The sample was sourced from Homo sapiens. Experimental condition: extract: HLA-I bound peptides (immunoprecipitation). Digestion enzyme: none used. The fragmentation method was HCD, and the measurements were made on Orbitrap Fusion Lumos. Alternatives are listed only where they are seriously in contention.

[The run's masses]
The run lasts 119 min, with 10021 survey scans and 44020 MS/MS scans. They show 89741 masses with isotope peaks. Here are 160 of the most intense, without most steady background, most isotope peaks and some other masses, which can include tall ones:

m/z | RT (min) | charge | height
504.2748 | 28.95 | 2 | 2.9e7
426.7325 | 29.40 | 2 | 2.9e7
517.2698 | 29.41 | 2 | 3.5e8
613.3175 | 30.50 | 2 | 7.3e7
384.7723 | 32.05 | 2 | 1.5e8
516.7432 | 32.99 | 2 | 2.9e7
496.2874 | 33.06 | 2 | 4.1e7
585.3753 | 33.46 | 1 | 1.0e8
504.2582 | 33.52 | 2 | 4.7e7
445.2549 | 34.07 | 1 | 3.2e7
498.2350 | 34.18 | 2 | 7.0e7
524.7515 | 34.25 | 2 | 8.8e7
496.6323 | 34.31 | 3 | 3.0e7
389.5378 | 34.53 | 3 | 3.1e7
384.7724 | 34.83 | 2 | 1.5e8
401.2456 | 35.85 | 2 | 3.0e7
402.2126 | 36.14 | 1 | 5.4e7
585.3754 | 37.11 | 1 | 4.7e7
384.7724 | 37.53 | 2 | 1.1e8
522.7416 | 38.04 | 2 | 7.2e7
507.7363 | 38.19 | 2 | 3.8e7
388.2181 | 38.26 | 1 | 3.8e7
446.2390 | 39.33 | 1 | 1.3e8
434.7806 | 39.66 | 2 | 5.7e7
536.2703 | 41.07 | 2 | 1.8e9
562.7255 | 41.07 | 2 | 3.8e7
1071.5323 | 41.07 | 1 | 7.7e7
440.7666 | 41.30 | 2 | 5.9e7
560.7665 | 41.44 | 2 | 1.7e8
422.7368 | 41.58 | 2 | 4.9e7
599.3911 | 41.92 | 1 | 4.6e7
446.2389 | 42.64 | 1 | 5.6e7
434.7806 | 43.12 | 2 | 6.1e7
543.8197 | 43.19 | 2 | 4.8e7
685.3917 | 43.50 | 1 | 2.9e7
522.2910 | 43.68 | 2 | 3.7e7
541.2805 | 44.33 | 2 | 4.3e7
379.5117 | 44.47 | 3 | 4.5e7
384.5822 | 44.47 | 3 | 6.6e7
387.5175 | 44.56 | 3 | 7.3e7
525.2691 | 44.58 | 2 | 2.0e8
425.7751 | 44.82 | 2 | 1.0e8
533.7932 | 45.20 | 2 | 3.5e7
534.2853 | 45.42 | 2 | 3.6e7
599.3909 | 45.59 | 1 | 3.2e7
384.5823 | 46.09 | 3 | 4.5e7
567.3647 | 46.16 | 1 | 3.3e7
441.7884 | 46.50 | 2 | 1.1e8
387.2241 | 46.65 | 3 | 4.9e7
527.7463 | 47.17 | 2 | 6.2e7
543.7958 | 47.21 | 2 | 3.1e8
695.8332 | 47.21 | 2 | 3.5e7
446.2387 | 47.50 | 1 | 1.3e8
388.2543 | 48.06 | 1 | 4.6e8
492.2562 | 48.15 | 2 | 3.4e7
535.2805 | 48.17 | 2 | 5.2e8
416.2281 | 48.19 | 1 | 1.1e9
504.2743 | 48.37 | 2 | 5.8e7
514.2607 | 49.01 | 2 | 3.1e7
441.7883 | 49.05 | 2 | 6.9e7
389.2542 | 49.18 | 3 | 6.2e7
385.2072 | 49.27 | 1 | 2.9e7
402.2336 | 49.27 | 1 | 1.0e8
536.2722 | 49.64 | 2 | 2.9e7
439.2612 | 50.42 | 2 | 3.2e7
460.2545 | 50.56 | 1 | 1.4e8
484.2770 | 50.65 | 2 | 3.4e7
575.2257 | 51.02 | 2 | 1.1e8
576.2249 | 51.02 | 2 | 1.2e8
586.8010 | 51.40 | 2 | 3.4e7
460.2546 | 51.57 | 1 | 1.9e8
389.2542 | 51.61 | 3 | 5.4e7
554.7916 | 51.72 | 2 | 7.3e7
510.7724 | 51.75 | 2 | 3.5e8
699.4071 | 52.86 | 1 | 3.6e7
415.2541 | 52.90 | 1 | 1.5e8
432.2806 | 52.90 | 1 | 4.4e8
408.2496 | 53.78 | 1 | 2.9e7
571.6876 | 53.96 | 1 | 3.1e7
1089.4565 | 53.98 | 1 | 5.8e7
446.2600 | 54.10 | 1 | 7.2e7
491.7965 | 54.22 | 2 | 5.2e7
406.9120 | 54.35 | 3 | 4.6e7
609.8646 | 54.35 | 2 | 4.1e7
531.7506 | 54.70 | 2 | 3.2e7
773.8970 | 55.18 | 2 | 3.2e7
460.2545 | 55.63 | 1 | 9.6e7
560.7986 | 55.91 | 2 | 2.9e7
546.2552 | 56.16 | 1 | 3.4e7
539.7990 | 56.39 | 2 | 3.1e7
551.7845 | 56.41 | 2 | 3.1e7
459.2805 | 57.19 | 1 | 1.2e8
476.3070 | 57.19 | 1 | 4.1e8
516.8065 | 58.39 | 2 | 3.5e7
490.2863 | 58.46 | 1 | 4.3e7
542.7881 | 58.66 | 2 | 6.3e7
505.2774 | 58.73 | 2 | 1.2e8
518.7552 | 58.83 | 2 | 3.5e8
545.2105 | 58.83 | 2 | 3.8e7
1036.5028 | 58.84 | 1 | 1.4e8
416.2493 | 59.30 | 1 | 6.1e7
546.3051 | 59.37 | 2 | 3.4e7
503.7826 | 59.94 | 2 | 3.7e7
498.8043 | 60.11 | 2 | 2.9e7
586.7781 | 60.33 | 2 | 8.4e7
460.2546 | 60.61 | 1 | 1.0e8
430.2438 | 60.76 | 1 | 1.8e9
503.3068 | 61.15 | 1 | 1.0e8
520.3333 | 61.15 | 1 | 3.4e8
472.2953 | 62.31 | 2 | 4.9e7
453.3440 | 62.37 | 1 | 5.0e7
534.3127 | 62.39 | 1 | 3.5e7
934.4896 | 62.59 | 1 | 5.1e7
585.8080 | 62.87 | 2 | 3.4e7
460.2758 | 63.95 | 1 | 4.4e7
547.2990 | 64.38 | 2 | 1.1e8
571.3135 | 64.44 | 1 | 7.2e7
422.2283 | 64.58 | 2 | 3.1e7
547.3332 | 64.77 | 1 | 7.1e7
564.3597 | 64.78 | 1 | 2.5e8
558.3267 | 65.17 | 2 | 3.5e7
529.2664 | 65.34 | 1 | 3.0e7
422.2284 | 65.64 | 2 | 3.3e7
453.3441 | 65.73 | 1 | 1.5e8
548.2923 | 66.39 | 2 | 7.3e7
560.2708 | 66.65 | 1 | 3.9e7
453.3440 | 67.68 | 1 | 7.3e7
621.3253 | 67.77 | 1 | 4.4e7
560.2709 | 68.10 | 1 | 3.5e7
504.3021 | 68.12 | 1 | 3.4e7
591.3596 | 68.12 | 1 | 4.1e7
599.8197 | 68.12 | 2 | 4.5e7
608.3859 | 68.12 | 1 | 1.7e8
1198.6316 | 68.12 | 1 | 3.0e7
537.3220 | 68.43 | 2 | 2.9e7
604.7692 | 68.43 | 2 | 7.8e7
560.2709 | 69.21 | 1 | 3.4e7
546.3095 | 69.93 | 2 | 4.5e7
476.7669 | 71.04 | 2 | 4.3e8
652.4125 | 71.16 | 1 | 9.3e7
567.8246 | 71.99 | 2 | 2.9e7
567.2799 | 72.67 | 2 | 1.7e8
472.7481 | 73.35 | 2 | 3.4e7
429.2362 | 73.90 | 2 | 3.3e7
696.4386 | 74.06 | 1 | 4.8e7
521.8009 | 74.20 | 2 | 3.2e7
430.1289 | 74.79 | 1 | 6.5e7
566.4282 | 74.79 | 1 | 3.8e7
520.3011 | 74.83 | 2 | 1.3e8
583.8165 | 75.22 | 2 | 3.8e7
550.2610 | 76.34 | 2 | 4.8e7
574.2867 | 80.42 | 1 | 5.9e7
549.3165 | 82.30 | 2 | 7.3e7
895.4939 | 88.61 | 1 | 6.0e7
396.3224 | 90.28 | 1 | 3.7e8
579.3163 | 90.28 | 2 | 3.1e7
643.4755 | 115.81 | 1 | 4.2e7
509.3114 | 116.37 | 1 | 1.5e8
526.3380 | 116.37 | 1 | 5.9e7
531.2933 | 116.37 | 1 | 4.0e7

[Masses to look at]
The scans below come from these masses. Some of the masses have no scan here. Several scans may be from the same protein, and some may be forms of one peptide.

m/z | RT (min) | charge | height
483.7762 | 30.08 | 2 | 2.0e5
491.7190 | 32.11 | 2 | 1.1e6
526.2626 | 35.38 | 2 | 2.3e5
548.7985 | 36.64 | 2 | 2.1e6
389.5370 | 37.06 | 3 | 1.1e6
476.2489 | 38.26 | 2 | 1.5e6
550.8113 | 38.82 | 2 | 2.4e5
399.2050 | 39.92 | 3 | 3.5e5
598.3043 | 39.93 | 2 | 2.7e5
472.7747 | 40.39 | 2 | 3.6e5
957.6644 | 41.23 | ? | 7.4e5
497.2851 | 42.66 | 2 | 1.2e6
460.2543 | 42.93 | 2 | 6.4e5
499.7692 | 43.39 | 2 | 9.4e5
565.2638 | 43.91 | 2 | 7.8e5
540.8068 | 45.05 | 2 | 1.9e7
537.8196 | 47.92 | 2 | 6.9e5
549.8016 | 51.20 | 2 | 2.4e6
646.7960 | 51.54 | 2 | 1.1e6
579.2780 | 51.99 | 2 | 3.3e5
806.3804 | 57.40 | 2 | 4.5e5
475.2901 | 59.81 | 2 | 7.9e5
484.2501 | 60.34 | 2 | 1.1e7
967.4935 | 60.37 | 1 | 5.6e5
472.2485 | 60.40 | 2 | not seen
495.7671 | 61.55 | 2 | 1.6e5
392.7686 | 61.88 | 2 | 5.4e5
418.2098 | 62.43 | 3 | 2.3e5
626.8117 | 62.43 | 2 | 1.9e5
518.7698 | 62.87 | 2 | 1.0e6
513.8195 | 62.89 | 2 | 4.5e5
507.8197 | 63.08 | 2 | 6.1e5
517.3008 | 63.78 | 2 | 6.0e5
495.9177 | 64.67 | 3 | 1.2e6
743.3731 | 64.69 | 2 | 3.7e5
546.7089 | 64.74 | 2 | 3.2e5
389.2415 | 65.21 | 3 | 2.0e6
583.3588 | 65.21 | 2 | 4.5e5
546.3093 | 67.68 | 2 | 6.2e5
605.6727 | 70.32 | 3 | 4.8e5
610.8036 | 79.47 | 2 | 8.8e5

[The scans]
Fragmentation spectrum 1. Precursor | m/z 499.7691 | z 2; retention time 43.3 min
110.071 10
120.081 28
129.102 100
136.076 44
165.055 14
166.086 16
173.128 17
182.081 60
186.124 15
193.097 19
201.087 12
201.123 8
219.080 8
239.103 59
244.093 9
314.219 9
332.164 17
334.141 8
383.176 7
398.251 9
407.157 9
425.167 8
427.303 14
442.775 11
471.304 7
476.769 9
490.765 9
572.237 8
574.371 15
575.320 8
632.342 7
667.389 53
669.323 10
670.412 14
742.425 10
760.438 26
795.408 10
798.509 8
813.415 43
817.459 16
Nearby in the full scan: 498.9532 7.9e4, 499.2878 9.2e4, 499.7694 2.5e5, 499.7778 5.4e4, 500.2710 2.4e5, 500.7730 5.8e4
Peak identities:
182.08 y1
239.10 y2
425.17 y4
572.24 y5
813.42 y7
186.12 b2
314.22 b3
427.30 b4
574.37 b5
760.44 b7
817.46 b8
407.16 y4-18
795.41 y7-18
742.43 b7-18
490.77 precursor-18^2
244.09 internal-GEG
334.14 internal-FGE
120.08 immonium F
136.08 immonium Y
Peptide: GKKLFGEGY
Confidence: secure, 99%

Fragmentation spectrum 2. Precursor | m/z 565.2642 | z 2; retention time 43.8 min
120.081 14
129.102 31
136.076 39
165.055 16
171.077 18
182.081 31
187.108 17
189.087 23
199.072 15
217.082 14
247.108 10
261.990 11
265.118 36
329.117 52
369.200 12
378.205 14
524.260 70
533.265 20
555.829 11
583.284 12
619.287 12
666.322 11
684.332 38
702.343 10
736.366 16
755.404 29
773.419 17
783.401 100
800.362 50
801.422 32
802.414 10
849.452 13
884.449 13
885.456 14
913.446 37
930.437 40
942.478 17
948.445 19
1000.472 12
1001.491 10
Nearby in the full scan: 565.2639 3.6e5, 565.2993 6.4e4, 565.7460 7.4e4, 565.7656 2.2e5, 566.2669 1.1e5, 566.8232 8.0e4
Peak identities:
182.08 y1
329.12 y2
800.36 y6
913.45 y7
1000.47 y8
217.08 b2
702.34 b6
948.45 b8
265.12 y2-64
736.37 y6-64
849.45 y7-64
199.07 b2-18
583.28 b5-18
684.33 b6-18
783.40 b7-18
884.45 b8-64
930.44 b8-18
189.09 a2
533.27 precursor-64^2
136.08 immonium Y
885.46 b8-64+i
Peptide: ESIDRTVM(+15.99)Y
Confidence: secure, 99%

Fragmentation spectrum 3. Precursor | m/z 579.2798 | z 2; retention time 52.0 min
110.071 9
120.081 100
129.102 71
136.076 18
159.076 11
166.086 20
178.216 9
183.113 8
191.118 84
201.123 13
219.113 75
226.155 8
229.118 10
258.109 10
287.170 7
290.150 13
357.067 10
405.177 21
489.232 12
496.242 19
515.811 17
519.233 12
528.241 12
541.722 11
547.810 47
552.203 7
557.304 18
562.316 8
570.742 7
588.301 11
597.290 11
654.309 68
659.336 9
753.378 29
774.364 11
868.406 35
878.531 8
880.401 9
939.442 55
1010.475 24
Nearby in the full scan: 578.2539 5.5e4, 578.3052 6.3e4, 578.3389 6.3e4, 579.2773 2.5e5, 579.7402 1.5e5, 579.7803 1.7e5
Peak identities:
166.09 y1
496.24 y4
597.29 y5
654.31 y6
753.38 y7
868.41 y8
939.44 y9
1010.48 y10
219.11 b2
290.15 b3
405.18 b4
191.12 a2
159.08 internal-GT
258.11 internal-AAD
287.17 internal-GTK
120.08 immonium F
Peptide: FAADVGTKSDF
Confidence: secure, 99%

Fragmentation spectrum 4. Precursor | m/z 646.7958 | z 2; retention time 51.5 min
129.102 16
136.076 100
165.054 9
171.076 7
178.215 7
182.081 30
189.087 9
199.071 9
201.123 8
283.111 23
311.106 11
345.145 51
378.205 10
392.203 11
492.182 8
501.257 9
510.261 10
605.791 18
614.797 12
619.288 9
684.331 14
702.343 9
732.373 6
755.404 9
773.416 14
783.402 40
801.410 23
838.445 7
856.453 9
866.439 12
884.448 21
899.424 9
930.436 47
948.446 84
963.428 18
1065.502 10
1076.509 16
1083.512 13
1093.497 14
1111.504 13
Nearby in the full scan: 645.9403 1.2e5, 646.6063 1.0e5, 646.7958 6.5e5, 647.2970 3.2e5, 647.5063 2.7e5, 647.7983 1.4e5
Against scan 2, the neutral mass is about 163.06 Da heavier. Recurring here: that scan's b6, b8 and y1. Moved by the same mass: scan 2's y2 to 492.18 (y3 here), y6 to 963.43 (y7 here), y7 to 1076.51 (y8 here).
Peak identities:
182.08 y1
345.15 y2
492.18 y3
963.43 y7
1076.51 y8
702.34 b6
801.41 b7
948.45 b8
1111.50 b9
899.42 y7-64
199.07 b2-18
684.33 b6-18
783.40 b7-18
392.20 b7-18^2
884.45 b8-64
930.44 b8-18
1093.50 b9-18
189.09 a2
773.42 a7
1083.51 a9
614.80 precursor-64^2
201.12 internal-SI
283.11 internal-M(+15.99)Y-28
311.11 internal-M(+15.99)Y
136.08 immonium Y
Peptide: ESIDRTVM(+15.99)YY
Confidence: secure, 99%

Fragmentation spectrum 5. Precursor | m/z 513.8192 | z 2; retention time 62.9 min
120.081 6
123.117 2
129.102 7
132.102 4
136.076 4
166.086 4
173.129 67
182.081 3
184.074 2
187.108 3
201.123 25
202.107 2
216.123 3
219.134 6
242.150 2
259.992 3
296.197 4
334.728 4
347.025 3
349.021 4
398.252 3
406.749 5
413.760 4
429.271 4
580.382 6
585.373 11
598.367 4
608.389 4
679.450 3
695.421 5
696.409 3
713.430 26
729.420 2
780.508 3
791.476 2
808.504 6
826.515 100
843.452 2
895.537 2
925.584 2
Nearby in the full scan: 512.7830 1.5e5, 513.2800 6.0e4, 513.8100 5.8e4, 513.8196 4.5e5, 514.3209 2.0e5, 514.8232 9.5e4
Peak identities:
132.10 y1
219.13 y2
429.27 y4
585.37 y5
713.43 y6
826.52 y7
413.76 y7^2
925.58 y8
201.12 b2
598.37 b5
695.42 b6
808.50 b7
895.54 b8
696.41 y6-17
296.20 b3-18
791.48 b7-17
173.13 a2
780.51 a7
242.15 internal-LQ
398.25 internal-LQR
Peptide: TVLQRPLSL
Confidence: secure, 98%

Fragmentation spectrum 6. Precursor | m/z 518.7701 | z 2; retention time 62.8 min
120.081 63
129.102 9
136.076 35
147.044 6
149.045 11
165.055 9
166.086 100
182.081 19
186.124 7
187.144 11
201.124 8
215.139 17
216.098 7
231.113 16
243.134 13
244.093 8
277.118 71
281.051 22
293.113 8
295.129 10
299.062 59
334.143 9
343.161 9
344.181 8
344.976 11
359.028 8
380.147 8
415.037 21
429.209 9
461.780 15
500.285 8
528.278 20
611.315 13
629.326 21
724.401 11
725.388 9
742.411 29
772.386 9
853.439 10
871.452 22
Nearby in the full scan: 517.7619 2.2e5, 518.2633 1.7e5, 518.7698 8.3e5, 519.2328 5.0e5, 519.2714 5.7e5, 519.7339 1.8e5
Peak identities:
166.09 y1
295.13 y2
186.12 b2
429.21 b4
528.28 b5
629.33 b6
742.41 b7
871.45 b8
277.12 y2-18
611.32 b6-18
724.40 b7-18
725.39 b7-17
853.44 b8-18
500.29 a5
187.14 internal-TL-28
201.12 internal-VT
215.14 internal-TL
216.10 internal-NE-28
243.13 internal-LE
244.09 internal-NE
343.16 internal-NEV
344.18 internal-TLE
120.08 immonium F
Peptide: GKNEVTLEF
Confidence: secure, 98%

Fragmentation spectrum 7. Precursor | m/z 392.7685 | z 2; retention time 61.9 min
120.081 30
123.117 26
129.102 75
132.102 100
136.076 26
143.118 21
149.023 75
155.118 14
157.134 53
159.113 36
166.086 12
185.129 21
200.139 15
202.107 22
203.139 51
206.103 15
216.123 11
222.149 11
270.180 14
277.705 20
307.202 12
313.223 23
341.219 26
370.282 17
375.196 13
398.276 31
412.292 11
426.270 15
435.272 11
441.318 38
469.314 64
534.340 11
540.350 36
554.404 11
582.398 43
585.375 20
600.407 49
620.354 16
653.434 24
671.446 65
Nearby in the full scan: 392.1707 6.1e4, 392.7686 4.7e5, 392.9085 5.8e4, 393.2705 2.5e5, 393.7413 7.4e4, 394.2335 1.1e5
Peak identities:
132.10 y1
203.14 y2
600.41 y6
671.45 y7
185.13 b2
313.22 b3
412.29 b4
469.31 b5
582.40 b6
653.43 b7
157.13 a2
441.32 a5
554.40 a6
200.14 internal-AK
270.18 internal-VGI
341.22 internal-VGIA
398.28 internal-KVGI
Peptide: LAKVGIAL
Confidence: secure, 99%

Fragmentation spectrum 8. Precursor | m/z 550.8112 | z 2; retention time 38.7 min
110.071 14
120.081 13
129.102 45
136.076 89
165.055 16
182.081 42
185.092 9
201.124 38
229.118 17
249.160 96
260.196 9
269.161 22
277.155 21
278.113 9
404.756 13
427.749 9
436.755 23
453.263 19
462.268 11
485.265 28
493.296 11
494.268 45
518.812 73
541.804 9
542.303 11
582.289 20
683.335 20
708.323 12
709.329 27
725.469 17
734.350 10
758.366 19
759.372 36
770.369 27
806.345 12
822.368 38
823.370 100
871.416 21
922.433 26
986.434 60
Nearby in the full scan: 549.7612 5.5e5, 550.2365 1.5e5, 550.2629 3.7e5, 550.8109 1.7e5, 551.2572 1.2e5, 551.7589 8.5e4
Peak identities:
269.16 y2
725.47 y6
436.76 y7^2
493.30 y8^2
229.12 b2
485.27 b8^2
404.76 y7-64^2
427.75 y7-18^2
201.12 a2
518.81 precursor-64^2
541.80 precursor-18^2
542.30 precursor-17^2
110.07 immonium H
Peptide: DLM(+15.99)SKKIHL
Confidence: secure, 99%

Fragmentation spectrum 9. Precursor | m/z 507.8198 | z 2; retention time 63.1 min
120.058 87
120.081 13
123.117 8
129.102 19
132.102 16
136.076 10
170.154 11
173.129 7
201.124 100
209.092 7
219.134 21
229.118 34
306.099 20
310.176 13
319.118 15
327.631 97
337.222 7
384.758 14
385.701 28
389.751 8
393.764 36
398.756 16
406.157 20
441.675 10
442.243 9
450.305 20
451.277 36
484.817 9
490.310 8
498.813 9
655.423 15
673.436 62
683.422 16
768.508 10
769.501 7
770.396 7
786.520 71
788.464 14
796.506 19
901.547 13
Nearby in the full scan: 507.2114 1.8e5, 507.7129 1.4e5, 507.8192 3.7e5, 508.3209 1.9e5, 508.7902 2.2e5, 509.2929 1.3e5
Peak identities:
132.10 y1
219.13 y2
673.44 y6
337.22 y6^2
786.52 y7
393.76 y7^2
450.31 y8^2
229.12 b2
683.42 b6
796.51 b7
398.76 b7^2
655.42 y6-18
768.51 y7-18
769.50 y7-17
384.76 y7-18^2
389.75 b7-18^2
201.12 a2
498.81 precursor-18^2
Peptide: DLLGRKLSI
Confidence: secure, 99%

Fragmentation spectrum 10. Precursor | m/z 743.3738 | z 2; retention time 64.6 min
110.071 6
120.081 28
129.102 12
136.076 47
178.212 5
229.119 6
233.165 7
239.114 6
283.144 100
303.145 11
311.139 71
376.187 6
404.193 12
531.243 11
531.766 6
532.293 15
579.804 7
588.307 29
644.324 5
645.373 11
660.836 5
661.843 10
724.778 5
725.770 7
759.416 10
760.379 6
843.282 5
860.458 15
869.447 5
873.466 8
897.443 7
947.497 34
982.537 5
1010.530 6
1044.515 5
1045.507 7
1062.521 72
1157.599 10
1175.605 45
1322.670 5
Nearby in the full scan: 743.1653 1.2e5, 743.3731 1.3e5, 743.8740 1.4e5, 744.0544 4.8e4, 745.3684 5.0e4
Peak identities:
303.15 y2
404.19 y3
532.29 y4
645.37 y5
759.42 y6
860.46 y7
947.50 y8
1062.52 y9
531.77 y9^2
1175.61 y10
588.31 y10^2
1322.67 y11
661.84 y11^2
311.14 b2
660.84 b11^2
1044.52 y9-18
1045.51 y9-17
1157.60 y10-18
283.14 a2
229.12 internal-ID
239.11 internal-TH
376.19 internal-FID
110.07 immonium H
120.08 immonium F
136.08 immonium Y
Peptide: YFIDSTNLKTHF
Confidence: secure, 99%

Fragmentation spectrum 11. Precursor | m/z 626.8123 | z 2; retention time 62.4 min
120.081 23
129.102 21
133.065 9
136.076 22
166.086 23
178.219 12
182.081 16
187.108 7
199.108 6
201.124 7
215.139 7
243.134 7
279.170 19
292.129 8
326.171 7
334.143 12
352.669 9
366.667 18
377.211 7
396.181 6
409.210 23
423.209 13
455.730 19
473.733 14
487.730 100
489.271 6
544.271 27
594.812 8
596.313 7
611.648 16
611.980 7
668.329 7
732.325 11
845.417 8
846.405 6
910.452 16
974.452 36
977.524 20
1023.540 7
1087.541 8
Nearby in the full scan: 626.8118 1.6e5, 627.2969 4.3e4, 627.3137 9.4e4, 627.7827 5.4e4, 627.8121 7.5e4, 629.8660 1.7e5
Peak identities:
166.09 y1
279.17 y2
977.52 y7
732.33 b5
366.67 b5^2
845.42 b6
423.21 b6^2
974.45 b7
487.73 b7^2
1087.54 b8
544.27 b8^2
668.33 b5-64
910.45 b7-64
1023.54 b8-64
594.81 precursor-64^2
215.14 internal-IE-28
243.13 internal-IE
120.08 immonium F
136.08 immonium Y
Peptide: M(+15.99)QHRYIELF
Confidence: secure, 99%

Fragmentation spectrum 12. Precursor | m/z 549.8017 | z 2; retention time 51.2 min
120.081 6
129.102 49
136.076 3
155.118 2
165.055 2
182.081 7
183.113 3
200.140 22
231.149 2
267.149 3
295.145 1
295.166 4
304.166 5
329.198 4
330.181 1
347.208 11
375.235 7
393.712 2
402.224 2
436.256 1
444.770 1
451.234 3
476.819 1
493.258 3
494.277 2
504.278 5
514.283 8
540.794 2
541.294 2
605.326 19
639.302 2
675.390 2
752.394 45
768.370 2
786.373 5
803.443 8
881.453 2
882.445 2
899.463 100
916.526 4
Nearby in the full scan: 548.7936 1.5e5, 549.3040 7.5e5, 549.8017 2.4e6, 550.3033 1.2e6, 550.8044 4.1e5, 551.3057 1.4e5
Peak identities:
375.24 y3
504.28 y4
605.33 y5
752.39 y6
899.46 y7
514.28 y8^2
200.14 b2
347.21 b3
494.28 b4
881.45 y7-18
183.11 b2-17
329.20 b3-18
330.18 b3-17
540.79 precursor-18^2
541.29 precursor-17^2
267.15 internal-FF-28
295.15 internal-FF
120.08 immonium F
Peptide: AKFFTESRL
Confidence: secure, 99%

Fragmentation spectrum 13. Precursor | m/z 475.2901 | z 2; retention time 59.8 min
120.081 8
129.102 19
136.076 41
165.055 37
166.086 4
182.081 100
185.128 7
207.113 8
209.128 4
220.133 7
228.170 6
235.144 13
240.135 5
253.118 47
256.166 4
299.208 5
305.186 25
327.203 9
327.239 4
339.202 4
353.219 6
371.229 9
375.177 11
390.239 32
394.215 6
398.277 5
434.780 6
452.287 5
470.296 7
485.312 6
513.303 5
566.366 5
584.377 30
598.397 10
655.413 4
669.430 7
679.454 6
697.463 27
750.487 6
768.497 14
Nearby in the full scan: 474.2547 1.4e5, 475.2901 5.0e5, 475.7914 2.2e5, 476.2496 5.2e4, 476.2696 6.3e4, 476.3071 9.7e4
Peak identities:
182.08 y1
253.12 y2
228.17 b2
327.24 b3
398.28 b4
485.31 b5
584.38 b6
697.46 b7
768.50 b8
566.37 b6-18
679.45 b7-18
750.49 b8-18
185.13 internal-LA
299.21 internal-KVA
371.23 internal-ASVL
136.08 immonium Y
Peptide: VKVASVLAY
Confidence: secure, 98%

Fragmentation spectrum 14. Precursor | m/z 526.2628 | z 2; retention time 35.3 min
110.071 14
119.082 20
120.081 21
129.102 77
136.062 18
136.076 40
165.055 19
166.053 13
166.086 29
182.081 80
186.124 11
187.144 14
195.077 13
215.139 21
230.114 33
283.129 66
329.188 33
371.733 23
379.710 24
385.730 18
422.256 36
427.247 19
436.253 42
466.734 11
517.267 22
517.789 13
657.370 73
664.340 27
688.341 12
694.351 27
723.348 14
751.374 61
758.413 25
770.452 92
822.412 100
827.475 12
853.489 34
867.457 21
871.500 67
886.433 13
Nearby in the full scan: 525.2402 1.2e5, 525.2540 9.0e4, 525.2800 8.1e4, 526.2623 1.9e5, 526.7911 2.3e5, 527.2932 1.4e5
Peak identities:
166.09 y1
694.35 y6
822.41 y7
230.11 b2
688.34 b6
886.43 b8
466.73 y8-18^2
120.08 immonium F
Peptide: TQQSRSPTF
Confidence: secure, 98%
Probable second peptide in the scan: GKVRTDITY, charge 2, m/z 526.79; its peaks: y1 182.08, b2 186.12, y2 283.13, b6 657.37, b7 770.45, y7 867.46, b8 871.50

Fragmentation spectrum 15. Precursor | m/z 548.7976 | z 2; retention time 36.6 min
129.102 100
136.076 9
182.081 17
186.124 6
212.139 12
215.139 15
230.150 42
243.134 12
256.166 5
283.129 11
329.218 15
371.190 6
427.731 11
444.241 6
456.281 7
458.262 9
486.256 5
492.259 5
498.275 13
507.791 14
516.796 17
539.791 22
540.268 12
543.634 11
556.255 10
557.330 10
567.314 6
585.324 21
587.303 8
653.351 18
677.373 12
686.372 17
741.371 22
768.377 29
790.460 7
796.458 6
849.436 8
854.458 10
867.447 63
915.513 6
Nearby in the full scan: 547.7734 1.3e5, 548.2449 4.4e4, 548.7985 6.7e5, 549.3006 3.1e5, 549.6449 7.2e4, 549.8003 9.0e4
Peak identities:
182.08 y1
283.13 y2
540.27 y4
653.35 y5
768.38 y6
867.45 y7
498.28 y8^2
230.15 b2
329.22 b3
444.24 b4
557.33 b5
915.51 b8
458.26 b8^2
849.44 y7-18
212.14 b2-18
796.46 b7-18
539.79 precursor-18^2
456.28 internal-KVDI
486.26 internal-DIKE
136.08 immonium Y
Peptide: TKVDIKETY
Confidence: secure, 99%

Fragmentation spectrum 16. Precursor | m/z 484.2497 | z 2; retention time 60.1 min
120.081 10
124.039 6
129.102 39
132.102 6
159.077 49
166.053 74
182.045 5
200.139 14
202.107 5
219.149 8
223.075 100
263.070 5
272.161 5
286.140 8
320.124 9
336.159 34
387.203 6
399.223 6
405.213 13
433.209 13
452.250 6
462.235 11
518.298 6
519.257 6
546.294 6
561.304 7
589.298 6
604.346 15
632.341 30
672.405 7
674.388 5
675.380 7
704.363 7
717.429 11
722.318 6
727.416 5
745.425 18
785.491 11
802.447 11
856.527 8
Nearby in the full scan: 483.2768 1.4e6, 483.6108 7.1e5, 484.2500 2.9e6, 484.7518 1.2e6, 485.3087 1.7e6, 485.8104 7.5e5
Peak identities:
166.05 y1
223.08 y2
336.16 y3
200.14 b2
462.24 b4
519.26 b5
632.34 b6
745.43 b7
802.45 b8
159.08 y2-64
272.16 y3-64
704.36 y7-64
727.42 b7-18
604.35 a6
717.43 a7
452.25 precursor-64^2
286.14 internal-DGI
320.12 internal-FDG
399.22 internal-DGIL
433.21 internal-FDGI
120.08 immonium F
Peptide: AKFDGILGM(+15.99)
Confidence: secure, 99%

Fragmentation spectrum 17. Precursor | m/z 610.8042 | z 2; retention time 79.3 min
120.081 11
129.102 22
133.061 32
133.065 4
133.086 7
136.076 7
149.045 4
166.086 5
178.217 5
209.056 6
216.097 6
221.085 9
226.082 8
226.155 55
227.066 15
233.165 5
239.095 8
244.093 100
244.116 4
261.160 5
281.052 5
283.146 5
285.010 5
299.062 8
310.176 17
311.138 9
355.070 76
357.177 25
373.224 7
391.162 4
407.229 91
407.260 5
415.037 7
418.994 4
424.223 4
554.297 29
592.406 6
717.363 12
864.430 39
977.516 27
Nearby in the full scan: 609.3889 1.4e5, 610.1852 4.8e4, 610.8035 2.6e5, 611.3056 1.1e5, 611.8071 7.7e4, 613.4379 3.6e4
Peak identities:
310.18 y2
407.23 y3
554.30 y4
717.36 y5
864.43 y6
977.52 y7
244.09 b2
357.18 b3
226.08 b2-18
227.07 b2-17
216.10 a2
226.16 internal-PK
233.17 internal-IF-28
261.16 internal-IF
283.15 internal-FY-28
311.14 internal-FY
373.22 internal-FPK
424.22 internal-IFY
120.08 immonium F
136.08 immonium Y
Peptide: DQIFYFPKY
Confidence: secure, 99%

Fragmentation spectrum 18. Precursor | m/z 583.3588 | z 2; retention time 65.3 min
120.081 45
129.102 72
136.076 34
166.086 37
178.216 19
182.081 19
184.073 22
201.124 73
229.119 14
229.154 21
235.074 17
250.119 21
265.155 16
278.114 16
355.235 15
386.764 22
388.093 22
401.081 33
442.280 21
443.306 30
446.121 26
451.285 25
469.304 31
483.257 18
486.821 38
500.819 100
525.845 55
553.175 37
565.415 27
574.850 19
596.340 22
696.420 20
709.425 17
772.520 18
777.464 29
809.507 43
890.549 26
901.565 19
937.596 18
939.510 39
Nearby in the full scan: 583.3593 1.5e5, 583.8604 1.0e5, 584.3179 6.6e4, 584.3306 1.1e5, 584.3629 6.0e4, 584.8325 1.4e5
Peak identities:
166.09 y1
265.16 y2
696.42 y5
809.51 y6
937.60 y7
469.30 y7^2
525.85 y8^2
229.12 b2
901.57 b7
451.29 b7^2
500.82 b8^2
442.28 b7-18^2
201.12 a2
574.85 precursor-17^2
120.08 immonium F
Peptide: DLKLRKFVF
Confidence: secure, 99%

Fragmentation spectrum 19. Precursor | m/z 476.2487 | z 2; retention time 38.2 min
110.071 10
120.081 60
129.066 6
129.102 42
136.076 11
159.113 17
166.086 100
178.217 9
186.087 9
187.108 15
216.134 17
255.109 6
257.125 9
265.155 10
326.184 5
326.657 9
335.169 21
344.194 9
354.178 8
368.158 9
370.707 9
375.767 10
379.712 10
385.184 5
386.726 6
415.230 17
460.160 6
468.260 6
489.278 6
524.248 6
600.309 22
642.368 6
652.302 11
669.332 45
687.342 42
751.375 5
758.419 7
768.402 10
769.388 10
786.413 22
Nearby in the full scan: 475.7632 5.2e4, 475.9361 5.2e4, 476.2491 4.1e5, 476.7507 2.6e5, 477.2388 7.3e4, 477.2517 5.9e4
Peak identities:
166.09 y1
265.16 y2
216.13 b2
344.19 b3
415.23 b4
600.31 b6
687.34 b7
786.41 b8
326.18 b3-18
669.33 b7-18
335.17 b7-18^2
768.40 b8-18
769.39 b8-17
758.42 a8
129.07 internal-AG
159.11 internal-SV-28
186.09 internal-GQ
187.11 internal-SV
257.13 internal-QAG
385.18 internal-QAGQ
120.08 immonium F
Peptide: SKQAGQSVF
Confidence: secure, 99%

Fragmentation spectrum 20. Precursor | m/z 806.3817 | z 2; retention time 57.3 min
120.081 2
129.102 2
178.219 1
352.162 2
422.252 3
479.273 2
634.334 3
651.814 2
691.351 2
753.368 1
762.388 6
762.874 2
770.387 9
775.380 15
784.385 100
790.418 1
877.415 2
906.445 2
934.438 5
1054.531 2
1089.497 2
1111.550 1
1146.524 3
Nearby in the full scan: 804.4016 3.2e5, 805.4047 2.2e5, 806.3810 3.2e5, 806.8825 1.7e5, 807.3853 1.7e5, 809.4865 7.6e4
Peak identities: no ion series assigned
Peptide: no reliable match

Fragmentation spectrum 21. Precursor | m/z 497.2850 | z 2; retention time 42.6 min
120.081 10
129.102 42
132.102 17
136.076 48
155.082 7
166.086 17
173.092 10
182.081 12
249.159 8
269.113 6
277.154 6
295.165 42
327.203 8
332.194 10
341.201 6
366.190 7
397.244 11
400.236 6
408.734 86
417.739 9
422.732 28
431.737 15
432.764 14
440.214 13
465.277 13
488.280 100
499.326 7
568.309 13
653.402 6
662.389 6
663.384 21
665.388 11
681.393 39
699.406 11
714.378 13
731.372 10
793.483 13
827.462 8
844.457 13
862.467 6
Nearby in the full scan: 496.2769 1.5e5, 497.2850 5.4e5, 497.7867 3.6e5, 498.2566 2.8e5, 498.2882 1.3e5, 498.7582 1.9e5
Peak identities:
132.10 y1
295.17 y2
665.39 y5
793.48 y6
397.24 y6^2
432.76 y7^2
699.41 b6
862.47 b7
431.74 b7^2
277.15 y2-18
440.21 b4-18
568.31 b5-18
681.39 b6-18
341.20 b6-18^2
844.46 b7-18
422.73 b7-18^2
173.09 a2
488.28 precursor-18^2
499.33 internal-KEKI
136.08 immonium Y
Peptide: EAKEKIYL
Confidence: secure, 99%

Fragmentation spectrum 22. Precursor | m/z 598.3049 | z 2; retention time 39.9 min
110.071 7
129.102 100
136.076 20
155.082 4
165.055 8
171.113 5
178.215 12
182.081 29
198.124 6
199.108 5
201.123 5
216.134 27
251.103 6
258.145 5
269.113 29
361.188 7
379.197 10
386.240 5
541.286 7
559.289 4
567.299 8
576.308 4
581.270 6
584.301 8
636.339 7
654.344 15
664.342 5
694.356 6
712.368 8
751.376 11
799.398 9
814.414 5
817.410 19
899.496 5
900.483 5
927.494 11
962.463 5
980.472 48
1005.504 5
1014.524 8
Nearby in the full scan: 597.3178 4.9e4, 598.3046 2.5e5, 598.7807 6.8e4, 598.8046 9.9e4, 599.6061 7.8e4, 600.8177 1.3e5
Peak identities:
182.08 y1
269.11 y2
654.34 y6
817.41 y7
980.47 y8
216.13 b2
379.20 b3
814.41 b7
927.49 b8
1014.52 b9
251.10 y2-18
636.34 y6-18
799.40 y7-18
962.46 y8-18
198.12 b2-18
199.11 b2-17
361.19 b3-18
899.50 a8
201.12 internal-SL
258.15 internal-GSL
386.24 internal-KGSL
136.08 immonium Y
Peptide: SKYYKGSLSY
Confidence: secure, 99%

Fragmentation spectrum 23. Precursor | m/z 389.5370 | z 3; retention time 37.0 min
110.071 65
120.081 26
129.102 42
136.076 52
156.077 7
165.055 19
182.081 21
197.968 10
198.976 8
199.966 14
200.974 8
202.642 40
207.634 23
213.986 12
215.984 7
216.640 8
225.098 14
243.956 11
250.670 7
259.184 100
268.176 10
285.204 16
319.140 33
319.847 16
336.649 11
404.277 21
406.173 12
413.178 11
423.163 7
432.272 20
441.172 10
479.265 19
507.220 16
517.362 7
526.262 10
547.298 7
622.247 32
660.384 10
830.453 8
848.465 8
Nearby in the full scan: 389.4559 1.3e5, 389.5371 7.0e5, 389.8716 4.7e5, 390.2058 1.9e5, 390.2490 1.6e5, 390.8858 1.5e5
Peak identities:
182.08 y1
319.14 y2
406.17 y3
507.22 y4
622.25 y5
285.20 b2
432.27 b3
216.64 b3^2
660.38 b5
848.47 b7
268.18 b2-17
207.63 b3-18^2
830.45 b7-18
404.28 a3
225.10 internal-SH
441.17 internal-DTSH
110.07 immonium H
120.08 immonium F
136.08 immonium Y
Peptide: RKFLDTSHY
Confidence: secure, 99%

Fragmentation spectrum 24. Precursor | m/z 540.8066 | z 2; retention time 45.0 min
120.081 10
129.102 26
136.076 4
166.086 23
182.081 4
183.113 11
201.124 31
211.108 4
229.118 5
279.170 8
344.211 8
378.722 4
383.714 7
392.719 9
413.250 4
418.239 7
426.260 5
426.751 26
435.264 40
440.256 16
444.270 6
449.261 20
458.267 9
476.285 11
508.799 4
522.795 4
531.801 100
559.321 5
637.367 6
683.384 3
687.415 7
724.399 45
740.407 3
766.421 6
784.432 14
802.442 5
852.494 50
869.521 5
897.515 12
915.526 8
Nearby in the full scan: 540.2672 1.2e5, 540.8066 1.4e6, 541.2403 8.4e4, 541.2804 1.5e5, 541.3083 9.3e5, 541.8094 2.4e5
Peak identities:
166.09 y1
279.17 y2
637.37 y5
724.40 y6
852.49 y7
426.75 y7^2
476.29 y8^2
229.12 b2
802.44 b7
915.53 b8
458.27 b8^2
418.24 y7-17^2
211.11 b2-18
683.38 b6-18
784.43 b7-18
392.72 b7-18^2
897.52 b8-18
449.26 b8-18^2
201.12 a2
531.80 precursor-18^2
120.08 immonium F
Peptide: EVKSRTTLF
Confidence: secure, 99%

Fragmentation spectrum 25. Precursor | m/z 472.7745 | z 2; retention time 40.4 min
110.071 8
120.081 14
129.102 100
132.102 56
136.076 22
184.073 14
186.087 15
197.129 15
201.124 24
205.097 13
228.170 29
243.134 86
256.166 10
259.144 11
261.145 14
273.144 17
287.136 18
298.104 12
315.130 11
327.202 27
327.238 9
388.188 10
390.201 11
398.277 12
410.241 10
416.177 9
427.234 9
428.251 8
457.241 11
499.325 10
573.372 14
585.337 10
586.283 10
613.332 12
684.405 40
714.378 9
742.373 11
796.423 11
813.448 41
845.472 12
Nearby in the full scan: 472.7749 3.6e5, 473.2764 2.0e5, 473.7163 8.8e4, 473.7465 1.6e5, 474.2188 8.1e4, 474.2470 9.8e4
Peak identities:
132.10 y1
261.15 y2
845.47 y8
228.17 b2
327.24 b3
398.28 b4
499.33 b5
684.41 b7
813.45 b8
243.13 y2-18
796.42 b8-17
186.09 internal-GQ
287.14 internal-TGQ
315.13 internal-GQE
416.18 internal-TGQE
Peptide: VKVATGQEL
Confidence: secure, 99%

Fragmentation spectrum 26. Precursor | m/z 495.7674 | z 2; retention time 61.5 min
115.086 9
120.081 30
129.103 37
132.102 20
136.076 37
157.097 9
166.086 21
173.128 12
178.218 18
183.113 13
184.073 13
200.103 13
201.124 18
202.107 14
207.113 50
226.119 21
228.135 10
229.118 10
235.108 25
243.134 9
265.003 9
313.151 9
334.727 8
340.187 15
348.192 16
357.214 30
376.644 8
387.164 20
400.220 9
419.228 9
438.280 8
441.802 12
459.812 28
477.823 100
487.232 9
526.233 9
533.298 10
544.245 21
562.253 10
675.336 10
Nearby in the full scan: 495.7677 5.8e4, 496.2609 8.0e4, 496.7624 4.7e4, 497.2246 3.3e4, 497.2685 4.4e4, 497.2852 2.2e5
Peak identities:
132.10 y1
357.21 y3
235.11 b2
348.19 b3
419.23 b4
243.13 y2-17
340.19 y3-17
207.11 a2
313.15 internal-QSP
400.22 internal-LAQS
136.08 immonium Y
Peptide: AYLAQSPQL
Confidence: secure, 98%

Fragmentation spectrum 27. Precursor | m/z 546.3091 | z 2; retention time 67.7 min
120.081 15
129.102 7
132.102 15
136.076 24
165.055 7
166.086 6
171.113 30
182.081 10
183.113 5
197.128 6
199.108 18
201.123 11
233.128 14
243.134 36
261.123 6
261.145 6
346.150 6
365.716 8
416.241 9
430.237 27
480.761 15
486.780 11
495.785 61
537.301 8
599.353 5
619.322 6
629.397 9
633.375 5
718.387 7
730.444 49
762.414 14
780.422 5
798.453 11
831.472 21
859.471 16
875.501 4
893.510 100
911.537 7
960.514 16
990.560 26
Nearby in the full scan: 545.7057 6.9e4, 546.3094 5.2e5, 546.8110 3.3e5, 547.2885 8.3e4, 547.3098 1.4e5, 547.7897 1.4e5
Peak identities:
132.10 y1
261.15 y2
629.40 y5
730.44 y6
893.51 y7
990.56 y8
495.79 y8^2
199.11 b2
619.32 b5
718.39 b6
831.47 b7
416.24 b7^2
960.51 b8
480.76 b8^2
243.13 y2-18
875.50 y7-18
486.78 y8-18^2
171.11 a2
537.30 precursor-18^2
233.13 internal-PY-28
261.12 internal-PY
136.08 immonium Y
Peptide: TPYTRVLEL
Confidence: secure, 99%

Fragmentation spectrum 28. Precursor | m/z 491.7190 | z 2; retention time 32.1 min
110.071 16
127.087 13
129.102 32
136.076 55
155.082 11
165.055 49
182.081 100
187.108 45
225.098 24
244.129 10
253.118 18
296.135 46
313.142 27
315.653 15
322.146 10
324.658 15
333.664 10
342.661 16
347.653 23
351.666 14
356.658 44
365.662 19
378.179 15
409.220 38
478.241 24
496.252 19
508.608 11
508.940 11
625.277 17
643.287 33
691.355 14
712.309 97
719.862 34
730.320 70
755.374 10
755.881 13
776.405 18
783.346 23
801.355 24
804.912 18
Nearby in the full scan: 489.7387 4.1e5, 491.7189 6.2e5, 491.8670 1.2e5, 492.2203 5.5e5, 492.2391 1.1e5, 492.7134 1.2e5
Peak identities:
182.08 y1
253.12 y2
225.10 b2
296.14 b3
409.22 b4
496.25 b5
643.29 b6
322.15 b6^2
730.32 b7
365.66 b7^2
801.36 b8
478.24 b5-18
625.28 b6-18
313.14 b6-18^2
712.31 b7-18
356.66 b7-18^2
783.35 b8-18
110.07 immonium H
136.08 immonium Y
Peptide: SHAISM(+15.99)SAY
Confidence: secure, 99%

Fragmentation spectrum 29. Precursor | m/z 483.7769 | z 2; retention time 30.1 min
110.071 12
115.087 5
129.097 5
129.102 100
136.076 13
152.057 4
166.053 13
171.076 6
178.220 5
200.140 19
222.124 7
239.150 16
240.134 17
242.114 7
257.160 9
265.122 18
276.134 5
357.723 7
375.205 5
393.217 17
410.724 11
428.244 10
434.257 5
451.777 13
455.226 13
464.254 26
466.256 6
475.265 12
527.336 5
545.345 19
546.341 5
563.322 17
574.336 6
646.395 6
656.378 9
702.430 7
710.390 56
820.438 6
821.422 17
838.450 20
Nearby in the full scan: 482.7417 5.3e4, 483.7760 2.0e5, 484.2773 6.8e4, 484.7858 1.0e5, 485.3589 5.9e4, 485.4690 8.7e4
Peak identities:
166.05 y1
265.12 y2
393.22 y3
464.25 y4
563.32 y5
710.39 y6
838.45 y7
257.16 b2
574.34 b5
702.43 b6
375.21 y3-18
646.40 y6-64
821.42 y7-17
239.15 b2-18
240.13 b2-17
546.34 a5
451.78 precursor-64^2
475.27 precursor-17^2
200.14 internal-AK
276.13 internal-QF
Peptide: KQFVAKVM(+15.99)
Confidence: secure, 99%

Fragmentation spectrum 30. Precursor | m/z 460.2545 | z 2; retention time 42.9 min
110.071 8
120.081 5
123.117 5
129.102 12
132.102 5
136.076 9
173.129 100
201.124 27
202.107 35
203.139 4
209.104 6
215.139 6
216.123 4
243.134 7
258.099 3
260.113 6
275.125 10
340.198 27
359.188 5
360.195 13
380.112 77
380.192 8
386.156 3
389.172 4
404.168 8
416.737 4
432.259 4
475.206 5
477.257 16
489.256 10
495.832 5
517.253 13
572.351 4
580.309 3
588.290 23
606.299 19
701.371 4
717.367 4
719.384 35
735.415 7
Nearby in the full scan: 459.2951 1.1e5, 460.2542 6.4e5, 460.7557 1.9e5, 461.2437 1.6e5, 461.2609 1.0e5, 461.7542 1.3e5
Peak identities:
132.10 y1
203.14 y2
340.20 y3
477.26 y4
606.30 y5
719.38 y6
360.20 y6^2
416.74 y7^2
201.12 b2
580.31 b5
717.37 b6
359.19 b6^2
588.29 y5-18
701.37 y6-18
173.13 a2
209.10 internal-HA
215.14 internal-LE-28
243.13 internal-LE
275.13 internal-HH
380.19 internal-LEH
386.16 internal-EHH-18
404.17 internal-EHH
475.21 internal-EHHA
517.25 internal-LEHH
110.07 immonium H
Peptide: SLLEHHAL
Confidence: secure, 99%

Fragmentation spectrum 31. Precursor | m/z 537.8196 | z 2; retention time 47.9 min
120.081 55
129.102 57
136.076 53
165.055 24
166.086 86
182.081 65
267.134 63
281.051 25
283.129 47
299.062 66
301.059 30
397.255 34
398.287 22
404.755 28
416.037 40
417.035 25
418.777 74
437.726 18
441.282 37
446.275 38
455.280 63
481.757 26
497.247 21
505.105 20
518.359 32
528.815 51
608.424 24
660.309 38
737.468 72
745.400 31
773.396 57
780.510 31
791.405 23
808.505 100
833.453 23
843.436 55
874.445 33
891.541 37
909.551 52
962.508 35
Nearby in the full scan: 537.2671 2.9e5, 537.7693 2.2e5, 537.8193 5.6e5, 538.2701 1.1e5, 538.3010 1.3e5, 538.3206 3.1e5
Peak identities:
166.09 y1
267.13 y2
833.45 y7
398.29 b3
608.42 b5
737.47 b6
808.51 b7
404.76 b7^2
909.55 b8
455.28 b8^2
891.54 b8-18
446.28 b8-18^2
780.51 a7
528.82 precursor-18^2
120.08 immonium F
Peptide: LKRPLEATF
Confidence: secure, 99%

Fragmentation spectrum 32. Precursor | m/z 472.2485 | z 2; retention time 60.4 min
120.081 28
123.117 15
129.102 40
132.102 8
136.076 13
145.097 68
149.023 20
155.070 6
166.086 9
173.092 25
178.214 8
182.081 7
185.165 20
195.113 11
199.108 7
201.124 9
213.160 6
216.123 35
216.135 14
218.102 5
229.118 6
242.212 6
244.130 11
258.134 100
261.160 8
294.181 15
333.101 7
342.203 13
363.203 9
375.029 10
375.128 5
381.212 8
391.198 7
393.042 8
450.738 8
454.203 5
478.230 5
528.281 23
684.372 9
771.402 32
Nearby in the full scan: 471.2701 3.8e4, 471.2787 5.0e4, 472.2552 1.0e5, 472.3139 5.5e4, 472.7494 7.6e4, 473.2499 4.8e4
Peak identities:
166.09 y1
294.18 y2
381.21 y3
528.28 y4
684.37 y6
771.40 y7
173.09 b2
363.20 y3-18
145.10 a2
244.13 internal-SGV
391.20 internal-SGVF
120.08 immonium F
Peptide: TASGVFSKF
Confidence: secure, 98%

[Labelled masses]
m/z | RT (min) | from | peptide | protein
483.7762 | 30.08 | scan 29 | KQFVAKVM(+15.99) | SND1
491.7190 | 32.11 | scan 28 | SHAISM(+15.99)SAY | EXOC4
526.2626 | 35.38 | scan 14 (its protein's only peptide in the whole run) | TQQSRSPTF | SPICE1 (rests on one peptide)
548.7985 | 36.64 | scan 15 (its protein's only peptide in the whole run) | TKVDIKETY | CCM2 (rests on one peptide)
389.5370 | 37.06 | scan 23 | RKFLDTSHY | EXOC4
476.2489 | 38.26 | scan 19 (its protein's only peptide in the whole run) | SKQAGQSVF | MIF4GD (rests on one peptide)
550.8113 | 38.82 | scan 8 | DLM(+15.99)SKKIHL | LARS1
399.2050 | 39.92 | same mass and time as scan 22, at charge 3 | SKYYKGSLSY | CTSD
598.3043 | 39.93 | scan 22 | SKYYKGSLSY | CTSD
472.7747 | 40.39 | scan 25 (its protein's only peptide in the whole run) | VKVATGQEL | MICU2 (rests on one peptide)
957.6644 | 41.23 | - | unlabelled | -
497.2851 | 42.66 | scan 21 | EAKEKIYL | LARS1
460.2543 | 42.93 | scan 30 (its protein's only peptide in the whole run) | SLLEHHAL | CCDC22 (rests on one peptide)
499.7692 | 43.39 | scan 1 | GKKLFGEGY | APPBP2
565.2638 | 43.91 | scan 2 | ESIDRTVM(+15.99)Y | SLC3A1
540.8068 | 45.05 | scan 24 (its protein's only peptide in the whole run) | EVKSRTTLF | AIFM1 (rests on one peptide)
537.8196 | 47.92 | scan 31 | LKRPLEATF | MBNL1
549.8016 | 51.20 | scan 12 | AKFFTESRL | SND1
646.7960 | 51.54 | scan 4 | ESIDRTVM(+15.99)YY | SLC3A1
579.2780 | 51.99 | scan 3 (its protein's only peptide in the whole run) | FAADVGTKSDF | ST8SIA4 (rests on one peptide)
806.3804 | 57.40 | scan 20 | unlabelled | -
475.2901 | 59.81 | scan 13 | VKVASVLAY | APPBP2
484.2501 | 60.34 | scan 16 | AKFDGILGM(+15.99) | CTSD
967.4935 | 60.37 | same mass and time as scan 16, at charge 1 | AKFDGILGM(+15.99) | CTSD
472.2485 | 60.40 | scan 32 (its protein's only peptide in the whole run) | TASGVFSKF | LIG1 (rests on one peptide)
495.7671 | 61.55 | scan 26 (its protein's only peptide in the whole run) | AYLAQSPQL | DARS1 (rests on one peptide)
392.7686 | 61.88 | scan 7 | LAKVGIAL | GCN1
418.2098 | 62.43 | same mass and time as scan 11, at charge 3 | M(+15.99)QHRYIELF | HNRNPF (or a close relative)
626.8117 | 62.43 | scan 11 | M(+15.99)QHRYIELF | HNRNPF (or a close relative)
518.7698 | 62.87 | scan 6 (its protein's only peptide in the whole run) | GKNEVTLEF | SSRP1 (rests on one peptide)
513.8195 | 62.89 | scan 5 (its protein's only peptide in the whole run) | TVLQRPLSL | UPF1 (rests on one peptide)
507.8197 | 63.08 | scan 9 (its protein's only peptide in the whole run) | DLLGRKLSI | SLC2A6 (rests on one peptide)
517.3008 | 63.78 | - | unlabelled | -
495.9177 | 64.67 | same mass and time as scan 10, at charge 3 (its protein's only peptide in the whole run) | YFIDSTNLKTHF | ZNF593 (rests on one peptide)
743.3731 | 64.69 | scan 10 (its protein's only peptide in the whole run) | YFIDSTNLKTHF | ZNF593 (rests on one peptide)
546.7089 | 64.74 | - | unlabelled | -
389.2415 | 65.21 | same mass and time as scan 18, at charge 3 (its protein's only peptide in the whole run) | DLKLRKFVF | TRIB1 (rests on one peptide)
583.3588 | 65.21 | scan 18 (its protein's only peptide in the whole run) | DLKLRKFVF | TRIB1 (rests on one peptide)
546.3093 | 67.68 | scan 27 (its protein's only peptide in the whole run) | TPYTRVLEL | MYZAP (rests on one peptide)
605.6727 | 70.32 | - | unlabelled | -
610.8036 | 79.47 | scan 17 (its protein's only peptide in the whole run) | DQIFYFPKY | C8G (rests on one peptide)

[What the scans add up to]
- Scans 1 and 13: 2 peptides of Amyloid protein-binding protein 2 (APPBP2, Q92624). These scans cover residues 91-99 and 502-510 of its 585 residues.
- Scans 2 and 4: 2 peptides of Amino acid transporter heavy chain SLC3A1 (SLC3A1, Q07837). These scans cover residues 388-397 of its 685 residues.
- Scans 8 and 21: 2 peptides of Leucine--tRNA ligase, cytoplasmic (LARS1, Q9P2J5). These scans cover residues 462-469 and 1150-1158 of its 1176 residues.
- Scans 12 and 29: 2 peptides of Staphylococcal nuclease domain-containing protein 1 (SND1, Q7KZF4). These scans cover residues 248-256 and 341-348 of its 910 residues.
- Scans 16 and 22: 2 peptides of Cathepsin D (CTSD, P07339). These scans cover residues 193-201 and 252-261 of its 412 residues.
- Scans 23 and 28: 2 peptides of Exocyst complex component 4 (EXOC4, Q96A65). These scans cover residues 239-247 and 448-456 of its 974 residues.